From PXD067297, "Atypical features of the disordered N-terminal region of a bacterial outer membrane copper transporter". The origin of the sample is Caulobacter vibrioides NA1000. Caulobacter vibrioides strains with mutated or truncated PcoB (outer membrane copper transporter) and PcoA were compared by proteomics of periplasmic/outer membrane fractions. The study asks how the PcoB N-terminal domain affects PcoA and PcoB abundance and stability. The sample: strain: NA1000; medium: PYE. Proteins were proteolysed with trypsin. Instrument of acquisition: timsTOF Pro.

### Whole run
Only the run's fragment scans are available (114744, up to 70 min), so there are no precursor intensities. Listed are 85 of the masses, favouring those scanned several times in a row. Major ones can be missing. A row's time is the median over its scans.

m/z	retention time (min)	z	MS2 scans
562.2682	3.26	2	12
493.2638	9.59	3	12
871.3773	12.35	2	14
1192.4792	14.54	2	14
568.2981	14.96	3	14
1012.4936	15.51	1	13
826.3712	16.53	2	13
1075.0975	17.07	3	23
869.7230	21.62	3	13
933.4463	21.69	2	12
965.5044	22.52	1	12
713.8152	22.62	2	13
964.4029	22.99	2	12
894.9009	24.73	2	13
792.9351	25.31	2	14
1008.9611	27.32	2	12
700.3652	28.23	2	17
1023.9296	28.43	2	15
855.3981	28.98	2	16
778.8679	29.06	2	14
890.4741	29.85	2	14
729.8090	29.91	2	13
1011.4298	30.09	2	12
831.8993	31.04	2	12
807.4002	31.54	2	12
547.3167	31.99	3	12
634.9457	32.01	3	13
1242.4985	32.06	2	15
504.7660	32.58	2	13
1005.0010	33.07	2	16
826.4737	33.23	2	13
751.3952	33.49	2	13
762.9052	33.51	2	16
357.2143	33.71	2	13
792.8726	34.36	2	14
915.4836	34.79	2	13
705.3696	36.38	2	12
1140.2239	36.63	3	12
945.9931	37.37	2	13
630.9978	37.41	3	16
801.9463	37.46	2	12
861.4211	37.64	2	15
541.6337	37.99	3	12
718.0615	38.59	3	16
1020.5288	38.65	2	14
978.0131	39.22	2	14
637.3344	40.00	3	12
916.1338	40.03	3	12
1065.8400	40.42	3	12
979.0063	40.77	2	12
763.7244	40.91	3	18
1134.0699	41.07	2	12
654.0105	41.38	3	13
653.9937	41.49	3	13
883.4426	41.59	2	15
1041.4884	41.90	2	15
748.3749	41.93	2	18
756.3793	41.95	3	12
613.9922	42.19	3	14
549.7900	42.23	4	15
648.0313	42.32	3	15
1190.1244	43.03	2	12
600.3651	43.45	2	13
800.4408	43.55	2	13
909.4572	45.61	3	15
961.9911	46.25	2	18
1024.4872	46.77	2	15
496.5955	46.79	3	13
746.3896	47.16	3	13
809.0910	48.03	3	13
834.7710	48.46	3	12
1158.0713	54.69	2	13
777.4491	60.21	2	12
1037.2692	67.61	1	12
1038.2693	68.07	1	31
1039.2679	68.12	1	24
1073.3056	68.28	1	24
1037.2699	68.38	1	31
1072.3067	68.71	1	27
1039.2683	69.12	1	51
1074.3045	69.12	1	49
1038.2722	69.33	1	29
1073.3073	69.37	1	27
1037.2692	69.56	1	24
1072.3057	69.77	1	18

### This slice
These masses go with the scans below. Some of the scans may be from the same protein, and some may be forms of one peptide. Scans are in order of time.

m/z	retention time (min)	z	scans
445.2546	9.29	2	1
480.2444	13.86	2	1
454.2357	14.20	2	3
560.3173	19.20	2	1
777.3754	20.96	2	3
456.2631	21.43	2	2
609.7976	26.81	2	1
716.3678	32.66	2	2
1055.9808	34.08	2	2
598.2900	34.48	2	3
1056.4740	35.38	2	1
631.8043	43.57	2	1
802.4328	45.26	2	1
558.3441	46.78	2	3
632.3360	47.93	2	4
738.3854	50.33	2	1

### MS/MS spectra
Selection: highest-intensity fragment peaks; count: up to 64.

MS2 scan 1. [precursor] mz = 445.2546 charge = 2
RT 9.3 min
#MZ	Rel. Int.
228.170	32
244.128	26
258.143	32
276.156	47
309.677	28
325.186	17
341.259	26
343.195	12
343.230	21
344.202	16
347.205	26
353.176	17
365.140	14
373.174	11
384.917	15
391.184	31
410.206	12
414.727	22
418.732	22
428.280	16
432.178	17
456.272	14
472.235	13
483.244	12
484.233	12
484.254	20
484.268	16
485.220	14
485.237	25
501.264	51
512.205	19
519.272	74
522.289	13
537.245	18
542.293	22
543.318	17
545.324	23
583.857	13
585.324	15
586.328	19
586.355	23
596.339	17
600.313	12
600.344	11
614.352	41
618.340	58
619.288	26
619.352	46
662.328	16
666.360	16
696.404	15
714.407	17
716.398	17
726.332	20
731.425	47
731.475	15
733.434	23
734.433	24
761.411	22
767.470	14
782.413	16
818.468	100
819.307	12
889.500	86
Interpretation: ASLVKDEK
Confidence: 99%
Other candidates: -
Protein: VWA domain-containing protein (CCNA_02155, A0A0H3C952)
Marked peaks:
mz,ion
818.47,y7+
889.50,precursor+
519.27,y4+
618.34,y5+
501.26,y4-H2O+
276.16,y2+
731.43,y6+
614.35,b6+
258.14,y2-H2O+
391.18,y3+
309.68,y5++
586.36,a6+
714.41,y6-NH3+
596.34,b6-H2O+
343.20,int. VKD
373.17,y3-H2O+
600.34,y5-H2O+

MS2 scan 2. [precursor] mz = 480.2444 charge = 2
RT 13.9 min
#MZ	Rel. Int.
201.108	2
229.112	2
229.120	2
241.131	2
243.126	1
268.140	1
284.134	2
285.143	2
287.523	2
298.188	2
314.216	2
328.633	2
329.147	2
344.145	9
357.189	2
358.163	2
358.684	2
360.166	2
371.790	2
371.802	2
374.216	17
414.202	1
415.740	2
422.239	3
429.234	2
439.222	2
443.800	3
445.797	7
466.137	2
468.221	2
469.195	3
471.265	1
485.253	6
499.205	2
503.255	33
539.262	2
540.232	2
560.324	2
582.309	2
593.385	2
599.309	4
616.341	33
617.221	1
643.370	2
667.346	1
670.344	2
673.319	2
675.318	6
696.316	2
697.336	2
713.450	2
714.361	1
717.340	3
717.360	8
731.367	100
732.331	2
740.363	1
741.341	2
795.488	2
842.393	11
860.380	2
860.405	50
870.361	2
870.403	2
Interpretation: VEDLEAQR
Confidence: 99%
Other candidates: -
Protein: Uncharacterized protein (CCNA_03063, A0A0H3CAN2)
Marked peaks:
mz,ion
731.37,y6+
860.41,y7+
503.26,y4+
616.34,y5+
374.22,y3+
842.39,y7-H2O+
344.15,b3+
485.25,y4-H2O+
599.31,y5-NH3+
329.15,int. EAQ
229.12,b2+
358.16,int. EDL
357.19,y3-NH3+
439.22,b4-H2O+
243.13,y4-H2O++

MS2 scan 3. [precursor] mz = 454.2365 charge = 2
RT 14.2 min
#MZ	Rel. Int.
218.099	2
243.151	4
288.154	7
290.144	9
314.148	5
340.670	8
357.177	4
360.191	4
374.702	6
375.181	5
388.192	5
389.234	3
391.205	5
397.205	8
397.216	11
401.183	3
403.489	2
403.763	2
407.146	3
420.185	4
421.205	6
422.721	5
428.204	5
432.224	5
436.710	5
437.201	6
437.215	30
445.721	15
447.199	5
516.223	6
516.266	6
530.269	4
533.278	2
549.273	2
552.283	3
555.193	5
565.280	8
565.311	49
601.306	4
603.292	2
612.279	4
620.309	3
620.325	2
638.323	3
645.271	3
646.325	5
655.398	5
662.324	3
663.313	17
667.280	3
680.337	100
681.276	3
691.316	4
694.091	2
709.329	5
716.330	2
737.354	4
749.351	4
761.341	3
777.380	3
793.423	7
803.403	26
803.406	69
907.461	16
Interpretation: NLDKFDR
Confidence: 99%
Other candidates: -
Protein: VWA domain-containing protein (CCNA_02155, A0A0H3C952)
Marked peaks:
mz,ion
680.34,y5+
565.31,y4+
437.22,y3+
663.31,y5-NH3+
907.46,precursor+
445.72,precursor-NH3++
397.22,y6++
290.14,y2+
340.67,y5++
793.42,y6+
420.19,y3-NH3+
601.31,b5-NH3+
662.32,y5-H2O+
716.33,b6-NH3+

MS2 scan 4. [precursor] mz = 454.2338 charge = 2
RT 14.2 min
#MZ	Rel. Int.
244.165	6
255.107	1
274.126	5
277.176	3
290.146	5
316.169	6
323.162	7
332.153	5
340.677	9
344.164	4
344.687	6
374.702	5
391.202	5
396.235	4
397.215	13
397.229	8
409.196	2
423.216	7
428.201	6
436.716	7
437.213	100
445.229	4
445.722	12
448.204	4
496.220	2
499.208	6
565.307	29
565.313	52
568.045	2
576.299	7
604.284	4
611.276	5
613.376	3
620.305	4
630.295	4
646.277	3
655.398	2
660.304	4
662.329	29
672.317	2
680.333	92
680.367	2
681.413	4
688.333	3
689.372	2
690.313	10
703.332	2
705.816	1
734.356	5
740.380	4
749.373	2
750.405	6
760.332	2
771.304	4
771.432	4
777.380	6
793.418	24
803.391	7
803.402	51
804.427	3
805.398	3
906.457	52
The same precursor as scan 3 and at about the same time. Recurring here: that scan's y2+, y3+, y4+, y5+, y6+ and y6++.
Interpretation: NLDKFDR
Confidence: 99%
Other candidates: -
Protein: VWA domain-containing protein (CCNA_02155, A0A0H3C952)
Marked peaks:
mz,ion
437.21,y3+
680.33,y5+
662.33,y5-H2O+
565.31,y4+
793.42,y6+
397.22,y6++
445.72,precursor-NH3++
290.15,y2+
332.15,y5-NH3++
445.23,precursor-H2O++

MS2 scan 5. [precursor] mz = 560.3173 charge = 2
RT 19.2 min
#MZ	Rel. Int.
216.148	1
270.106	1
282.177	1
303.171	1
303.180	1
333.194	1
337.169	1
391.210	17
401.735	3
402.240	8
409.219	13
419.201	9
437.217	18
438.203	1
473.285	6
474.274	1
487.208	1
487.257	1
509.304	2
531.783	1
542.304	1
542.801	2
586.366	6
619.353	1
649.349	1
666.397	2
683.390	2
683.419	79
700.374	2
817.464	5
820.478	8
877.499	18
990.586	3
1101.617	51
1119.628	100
Interpretation: EIGHPIAVAGR
Confidence: 99%
Other candidates: -
Protein: Uncharacterized protein (CCNA_03063, A0A0H3CAN2)
Marked peaks:
mz,ion
1119.63,precursor+
683.42,y7+
437.22,b4+
877.50,y9+
409.22,a4+
419.20,b4-H2O+
402.24,y4+
820.48,y8+
473.29,y5+
586.37,y6+
817.46,b8+
990.59,y10+
700.37,b7-H2O+
666.40,y7-NH3+
509.30,int. PIAVAG
303.18,y3+

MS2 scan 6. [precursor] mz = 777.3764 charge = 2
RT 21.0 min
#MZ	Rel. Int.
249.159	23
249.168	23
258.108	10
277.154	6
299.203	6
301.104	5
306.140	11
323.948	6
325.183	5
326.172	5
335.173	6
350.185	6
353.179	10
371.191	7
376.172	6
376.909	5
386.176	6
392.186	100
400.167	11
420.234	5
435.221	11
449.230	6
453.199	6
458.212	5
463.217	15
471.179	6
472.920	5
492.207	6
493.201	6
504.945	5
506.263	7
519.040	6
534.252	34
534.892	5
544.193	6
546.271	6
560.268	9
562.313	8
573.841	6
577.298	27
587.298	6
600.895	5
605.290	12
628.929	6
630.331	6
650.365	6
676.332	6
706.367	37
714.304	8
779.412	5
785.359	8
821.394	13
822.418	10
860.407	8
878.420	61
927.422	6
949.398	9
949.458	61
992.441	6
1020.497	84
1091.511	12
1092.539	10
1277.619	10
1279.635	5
Interpretation: YDLAC(cam)VVGLEQMR
Confidence: 85%
Other candidates: -
Protein: Acetyl-CoA acetyltransferase (B7Z12_21900, A0A258CP48)
Marked peaks:
mz,ion
392.19,b3+
878.42,b8+
463.22,b4+
821.39,b7+
860.41,b8-H2O+
546.27,y9++
676.33,y5+

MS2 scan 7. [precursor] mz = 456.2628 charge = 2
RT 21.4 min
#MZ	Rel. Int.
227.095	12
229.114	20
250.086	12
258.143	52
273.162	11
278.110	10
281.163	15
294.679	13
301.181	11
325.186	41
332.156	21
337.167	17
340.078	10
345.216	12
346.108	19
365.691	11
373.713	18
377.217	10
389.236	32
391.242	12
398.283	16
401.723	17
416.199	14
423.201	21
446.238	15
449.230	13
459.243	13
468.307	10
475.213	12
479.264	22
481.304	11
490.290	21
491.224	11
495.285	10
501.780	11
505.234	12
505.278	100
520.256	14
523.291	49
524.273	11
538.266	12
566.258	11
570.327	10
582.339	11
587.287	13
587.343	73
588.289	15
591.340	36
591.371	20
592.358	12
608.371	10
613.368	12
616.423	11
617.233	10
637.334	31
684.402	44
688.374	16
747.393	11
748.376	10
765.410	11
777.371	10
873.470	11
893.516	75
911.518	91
Interpretation: no peptide assigned

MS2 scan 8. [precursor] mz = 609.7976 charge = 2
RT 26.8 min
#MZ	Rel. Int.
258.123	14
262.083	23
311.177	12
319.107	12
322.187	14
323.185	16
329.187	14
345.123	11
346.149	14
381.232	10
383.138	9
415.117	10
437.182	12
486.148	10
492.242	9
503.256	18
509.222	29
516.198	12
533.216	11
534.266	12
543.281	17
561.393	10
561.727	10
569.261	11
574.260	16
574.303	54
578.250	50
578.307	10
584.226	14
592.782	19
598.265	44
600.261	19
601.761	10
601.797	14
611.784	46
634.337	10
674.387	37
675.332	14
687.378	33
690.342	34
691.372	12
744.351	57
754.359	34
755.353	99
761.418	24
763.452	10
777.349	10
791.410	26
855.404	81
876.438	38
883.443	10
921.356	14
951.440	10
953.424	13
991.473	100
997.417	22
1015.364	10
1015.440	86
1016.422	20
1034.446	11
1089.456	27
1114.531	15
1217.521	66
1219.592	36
Interpretation: NLDDSVELGTR
Confidence: 70%
Other candidates: -
Protein: VWA domain-containing protein (CCNA_02155, A0A0H3C952), if the peptide is right
Marked peaks:
mz,ion
991.47,y9+
876.44,y8+
674.39,y6+
761.42,y7+
329.19,y6-NH3++
Likely interfering peptide: TTC(cam)TGVEM(ox)FR (2+, m/z 609.26): y2+ 322.19, y4+ 598.27, y6+ 754.36, y7+ 855.40, y8+ 1015.44

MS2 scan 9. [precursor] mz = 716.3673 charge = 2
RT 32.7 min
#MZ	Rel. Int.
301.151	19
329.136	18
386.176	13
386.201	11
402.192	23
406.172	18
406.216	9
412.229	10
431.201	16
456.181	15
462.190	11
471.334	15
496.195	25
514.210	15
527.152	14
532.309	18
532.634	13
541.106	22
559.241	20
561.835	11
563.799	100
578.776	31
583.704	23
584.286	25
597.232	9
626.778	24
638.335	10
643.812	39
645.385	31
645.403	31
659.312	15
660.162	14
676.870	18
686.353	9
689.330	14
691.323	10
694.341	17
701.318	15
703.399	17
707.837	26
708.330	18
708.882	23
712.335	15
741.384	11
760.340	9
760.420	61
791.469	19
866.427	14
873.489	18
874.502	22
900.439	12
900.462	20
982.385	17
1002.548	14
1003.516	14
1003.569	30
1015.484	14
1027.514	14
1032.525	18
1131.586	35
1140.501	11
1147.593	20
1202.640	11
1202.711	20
Interpretation: TGAAEELDLNGTIK
Confidence: 99%
Other candidates: -
Protein: VWA domain-containing protein (CCNA_02155, A0A0H3C952)
Marked peaks:
mz,ion
760.42,y7+
1131.59,y10+
645.39,y6+
559.24,b6+
301.15,b4+
532.31,y5+
873.49,y8+
1002.55,y9+
900.44,b9+
1202.64,y11+

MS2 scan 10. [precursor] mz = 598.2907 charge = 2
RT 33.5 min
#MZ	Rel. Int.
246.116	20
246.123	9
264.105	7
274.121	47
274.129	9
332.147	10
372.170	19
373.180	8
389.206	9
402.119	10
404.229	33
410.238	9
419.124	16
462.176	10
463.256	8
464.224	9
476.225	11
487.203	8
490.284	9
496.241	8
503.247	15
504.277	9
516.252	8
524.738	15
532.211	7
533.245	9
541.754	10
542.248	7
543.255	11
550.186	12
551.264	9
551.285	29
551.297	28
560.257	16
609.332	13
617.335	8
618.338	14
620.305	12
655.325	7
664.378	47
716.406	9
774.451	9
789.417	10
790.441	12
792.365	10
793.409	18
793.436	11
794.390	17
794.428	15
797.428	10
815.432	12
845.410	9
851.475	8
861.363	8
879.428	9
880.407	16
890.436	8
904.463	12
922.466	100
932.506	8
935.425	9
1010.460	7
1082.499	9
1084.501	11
Interpretation: LC(cam)EELFSAAR
Confidence: 99%
Other candidates: -
Protein: VWA domain-containing protein (CCNA_02155, A0A0H3C952)
Marked peaks:
mz,ion
922.47,y8+
274.12,b2+
664.38,y6+
404.23,y4+
551.30,y5+
419.12,int. C(cam)EE
904.46,y8-H2O+
793.44,y7+
541.75,y9++
792.37,b6+
533.25,y9-NH3++
1082.50,y9+
532.21,b4+

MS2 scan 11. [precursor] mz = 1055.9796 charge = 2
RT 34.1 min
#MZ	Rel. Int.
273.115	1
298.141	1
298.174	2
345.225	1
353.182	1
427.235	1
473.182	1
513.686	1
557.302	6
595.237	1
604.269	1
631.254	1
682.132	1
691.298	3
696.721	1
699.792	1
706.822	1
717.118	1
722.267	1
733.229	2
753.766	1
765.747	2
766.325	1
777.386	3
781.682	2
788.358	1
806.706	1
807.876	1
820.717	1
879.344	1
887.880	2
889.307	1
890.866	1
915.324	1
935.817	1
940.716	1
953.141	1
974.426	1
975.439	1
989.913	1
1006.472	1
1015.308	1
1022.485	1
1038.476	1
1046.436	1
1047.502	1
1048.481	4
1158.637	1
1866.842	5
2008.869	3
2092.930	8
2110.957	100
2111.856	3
Interpretation: MIGSGGTSPFGNNGYNPEGVR
Confidence: 90%
Other candidates: -
Protein: VWA domain-containing protein (CCNA_02155, A0A0H3C952)
Marked peaks:
mz,ion
2110.96,precursor+
557.30,y5+
1866.84,y19+
691.30,b8+
788.36,b9+
604.27,b7+
974.43,b11-H2O+

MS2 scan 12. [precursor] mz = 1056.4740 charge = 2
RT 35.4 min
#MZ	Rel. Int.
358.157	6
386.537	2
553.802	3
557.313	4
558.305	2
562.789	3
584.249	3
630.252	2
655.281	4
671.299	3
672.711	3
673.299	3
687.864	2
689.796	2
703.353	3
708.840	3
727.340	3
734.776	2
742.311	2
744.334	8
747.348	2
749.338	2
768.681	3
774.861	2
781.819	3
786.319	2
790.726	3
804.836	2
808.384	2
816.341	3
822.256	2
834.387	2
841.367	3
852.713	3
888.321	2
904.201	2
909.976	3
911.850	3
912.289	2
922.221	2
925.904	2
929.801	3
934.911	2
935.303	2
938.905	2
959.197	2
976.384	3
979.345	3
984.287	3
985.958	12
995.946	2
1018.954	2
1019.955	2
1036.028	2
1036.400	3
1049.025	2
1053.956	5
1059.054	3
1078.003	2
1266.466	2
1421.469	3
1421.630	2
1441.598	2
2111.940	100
Interpretation: MIGSGGTSPFGNN(deam)GYNPEGVR
Confidence: 45%
Other candidates: MIGSGGTSPFGN(deam)NGYNPEGVR (confidence 5%)
The site of the modification is ambiguous.
Protein: VWA domain-containing protein (CCNA_02155, A0A0H3C952), if the peptide is right
Marked peaks, taking the likeliest candidate:
mz,ion
2111.94,precursor+
557.31,y5+
673.30,b8-H2O+
925.90,y19-NH3++
1421.63,y13+
1441.60,b15+

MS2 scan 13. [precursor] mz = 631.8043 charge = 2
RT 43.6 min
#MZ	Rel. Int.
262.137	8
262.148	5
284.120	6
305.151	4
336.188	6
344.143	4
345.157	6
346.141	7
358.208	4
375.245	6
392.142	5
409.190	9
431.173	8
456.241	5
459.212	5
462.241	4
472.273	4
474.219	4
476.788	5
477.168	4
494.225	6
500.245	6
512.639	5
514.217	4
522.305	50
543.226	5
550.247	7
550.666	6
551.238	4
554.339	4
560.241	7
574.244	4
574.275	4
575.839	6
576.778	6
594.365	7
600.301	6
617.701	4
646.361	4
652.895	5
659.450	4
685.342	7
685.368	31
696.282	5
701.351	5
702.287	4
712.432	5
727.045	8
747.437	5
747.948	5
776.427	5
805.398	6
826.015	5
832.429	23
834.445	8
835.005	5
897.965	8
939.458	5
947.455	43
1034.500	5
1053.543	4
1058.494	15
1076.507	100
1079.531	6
Interpretation: SVEDFYFLSR
Confidence: 99%
Other candidates: -
Protein: VWA domain-containing protein (CCNA_02155, A0A0H3C952)
Marked peaks:
mz,ion
1076.51,y8+
522.31,y4+
947.46,y7+
685.37,y5+
832.43,y6+
1058.49,y8-H2O+
431.17,b4+
560.24,b5-H2O+
262.15,y2+
392.14,int. EDF
358.21,y3-NH3+
344.14,int. VED

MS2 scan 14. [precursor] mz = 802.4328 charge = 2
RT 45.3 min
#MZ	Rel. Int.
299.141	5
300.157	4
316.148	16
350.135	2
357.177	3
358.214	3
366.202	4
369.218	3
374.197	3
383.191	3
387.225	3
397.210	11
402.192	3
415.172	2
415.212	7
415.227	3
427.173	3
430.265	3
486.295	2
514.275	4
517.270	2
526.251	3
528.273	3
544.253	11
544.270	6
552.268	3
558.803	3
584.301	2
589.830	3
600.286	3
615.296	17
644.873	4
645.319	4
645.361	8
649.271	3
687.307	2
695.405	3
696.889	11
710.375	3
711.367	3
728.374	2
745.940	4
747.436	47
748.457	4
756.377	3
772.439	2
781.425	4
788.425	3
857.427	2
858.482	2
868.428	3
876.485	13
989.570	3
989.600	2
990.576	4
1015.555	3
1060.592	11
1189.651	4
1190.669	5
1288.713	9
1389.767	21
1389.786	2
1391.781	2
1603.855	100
Interpretation: DVTVEALEPLFDKK
Confidence: 99%
Other candidates: -
Protein: Molybdenum cofactor biosynthesis protein B (moaB, A0A0H3C3L0)
Marked peaks:
mz,ion
1603.86,precursor+
747.44,y6+
1389.77,y12+
615.30,b6+
316.15,b3+
876.49,y7+
544.25,b5+
397.21,b4-H2O+
1060.59,y9+
1288.71,y11+
415.21,b4+
1189.65,y10+
644.87,y11++
300.16,int. VEA
990.58,y8+ isotope
710.38,b7-H2O+
989.57,y8+
358.21,int. PLF
387.23,a4+
526.25,b5-H2O+
728.37,b7+
857.43,b8+
858.48,y7-H2O+

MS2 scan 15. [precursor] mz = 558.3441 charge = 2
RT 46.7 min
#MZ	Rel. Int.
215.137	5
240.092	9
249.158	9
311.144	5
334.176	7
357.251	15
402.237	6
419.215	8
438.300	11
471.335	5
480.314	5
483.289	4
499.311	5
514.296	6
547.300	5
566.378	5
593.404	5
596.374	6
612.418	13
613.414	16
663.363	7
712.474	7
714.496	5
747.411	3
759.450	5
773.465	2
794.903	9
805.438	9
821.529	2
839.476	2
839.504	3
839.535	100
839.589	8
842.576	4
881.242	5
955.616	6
Interpretation: YLGAVAALLPK
Confidence: 90%
Other candidates: -
Protein: Uncharacterized protein (CCNA_03063, A0A0H3CAN2)
Marked peaks:
mz,ion
839.54,y9+
357.25,y3+
612.42,y6+
249.16,a2+
334.18,b3+
759.45,b8+

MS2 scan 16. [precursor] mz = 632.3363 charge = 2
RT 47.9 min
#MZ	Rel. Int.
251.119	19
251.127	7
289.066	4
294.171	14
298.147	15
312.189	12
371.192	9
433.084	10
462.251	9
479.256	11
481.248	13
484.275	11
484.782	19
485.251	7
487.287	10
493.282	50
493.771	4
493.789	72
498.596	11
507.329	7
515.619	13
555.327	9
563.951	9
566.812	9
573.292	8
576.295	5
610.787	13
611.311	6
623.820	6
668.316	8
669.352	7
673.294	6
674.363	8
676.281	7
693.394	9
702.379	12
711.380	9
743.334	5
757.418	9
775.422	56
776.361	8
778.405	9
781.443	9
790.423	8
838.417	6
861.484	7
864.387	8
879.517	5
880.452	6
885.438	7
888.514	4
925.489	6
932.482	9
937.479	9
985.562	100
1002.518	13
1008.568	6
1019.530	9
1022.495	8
Interpretation: MFPLTIEGLDK
Confidence: 99%
Other candidates: -
Protein: VWA domain-containing protein (CCNA_02155, A0A0H3C952)
Marked peaks:
mz,ion
985.56,y9+
775.42,y7+
493.28,y9++
251.12,a2+
1002.52,b9+
312.19,int. PLT
484.28,y9-H2O++
566.81,y10++
757.42,y7-H2O+
674.36,y6+
623.82,precursor-NH3++
888.51,y8+

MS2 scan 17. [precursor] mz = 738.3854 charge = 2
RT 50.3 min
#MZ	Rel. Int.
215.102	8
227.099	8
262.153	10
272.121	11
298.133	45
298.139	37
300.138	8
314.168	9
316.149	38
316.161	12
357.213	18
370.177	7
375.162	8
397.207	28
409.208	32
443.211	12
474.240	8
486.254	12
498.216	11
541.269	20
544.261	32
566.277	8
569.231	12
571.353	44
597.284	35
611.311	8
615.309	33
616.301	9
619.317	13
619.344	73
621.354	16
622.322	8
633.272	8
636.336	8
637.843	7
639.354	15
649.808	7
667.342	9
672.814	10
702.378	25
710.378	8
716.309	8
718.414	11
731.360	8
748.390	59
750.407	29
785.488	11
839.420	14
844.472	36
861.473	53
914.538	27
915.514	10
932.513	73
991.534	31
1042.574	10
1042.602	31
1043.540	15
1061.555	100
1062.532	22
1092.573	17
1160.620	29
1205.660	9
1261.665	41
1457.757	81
Compared with scan 14, this peptide measures about 128.09 Da lighter. Recurring here: scan 14's b3+ and b5+. Moved by the same mass: that scan's y6+ to 619.34 (y5+ here), y7+ to 748.39 (y6+ here), y8+ to 861.47 (y7+ here), y9+ to 932.51 (y8+ here), y10+ to 1061.56 (y9+ here).
Interpretation: DVTVEALEPLFDK
Confidence: 99%
Other candidates: -
Protein: Molybdenum cofactor biosynthesis protein B (moaB, A0A0H3C3L0)
Marked peaks:
mz,ion
1061.56,y9+
619.34,y5+
932.51,y8+
748.39,y6+
861.47,y7+
1261.67,y11+
316.15,b3+
298.14,b3-H2O+
597.28,b6-H2O+
409.21,y3+
544.26,b5+
1160.62,y10+
397.21,b4-H2O+
1043.54,y9-H2O+
839.42,b8-H2O+
443.21,int. EALE
731.36,y6-NH3+
710.38,b7-H2O+
215.10,b2+
622.32,y11-H2O++

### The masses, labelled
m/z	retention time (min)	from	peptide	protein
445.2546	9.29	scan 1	ASLVKDEK	VWA domain-containing protein (A0A0H3C952)
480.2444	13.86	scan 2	VEDLEAQR	Uncharacterized protein (A0A0H3CAN2)
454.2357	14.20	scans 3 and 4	NLDKFDR	VWA domain-containing protein (A0A0H3C952)
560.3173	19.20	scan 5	EIGHPIAVAGR	Uncharacterized protein (A0A0H3CAN2)
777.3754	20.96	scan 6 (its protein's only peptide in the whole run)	YDLAC(cam)VVGLEQMR	Acetyl-CoA acetyltransferase (A0A258CP48) (rests on one peptide)
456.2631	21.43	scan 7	unlabelled	-
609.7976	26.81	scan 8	NLDDSVELGTR (uncertain)	VWA domain-containing protein (A0A0H3C952), if the peptide is right
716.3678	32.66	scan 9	TGAAEELDLNGTIK	VWA domain-containing protein (A0A0H3C952)
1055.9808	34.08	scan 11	MIGSGGTSPFGNNGYNPEGVR	VWA domain-containing protein (A0A0H3C952)
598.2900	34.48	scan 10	LC(cam)EELFSAAR	VWA domain-containing protein (A0A0H3C952)
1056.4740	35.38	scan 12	MIGSGGTSPFGNN(deam)GYNPEGVR (only a guess)	VWA domain-containing protein (A0A0H3C952), if the peptide is right
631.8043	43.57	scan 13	SVEDFYFLSR	VWA domain-containing protein (A0A0H3C952)
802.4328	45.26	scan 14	DVTVEALEPLFDKK	moaB
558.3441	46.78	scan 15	YLGAVAALLPK	Uncharacterized protein (A0A0H3CAN2)
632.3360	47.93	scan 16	MFPLTIEGLDK	VWA domain-containing protein (A0A0H3C952)
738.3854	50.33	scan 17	DVTVEALEPLFDK	moaB

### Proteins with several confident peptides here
- Scans 1, 3, 4, 9, 10, 11, 13 and 16: 7 peptides of VWA domain-containing protein (CCNA_02155, A0A0H3C952). These scans cover residues 36-60, 131-151, 198-211, 249-258 and 374-384 of its 392 residues. Scans 8 and 12 may belong here too.
- Scans 2, 5 and 15: 3 peptides of Uncharacterized protein (CCNA_03063, A0A0H3CAN2). These scans cover residues 50-60, 78-85 and 100-110 of its 365 residues.
- Scans 14 and 17: 2 peptides of Molybdenum cofactor biosynthesis protein B (moaB, A0A0H3C3L0). These scans cover residues 94-107 of its 183 residues.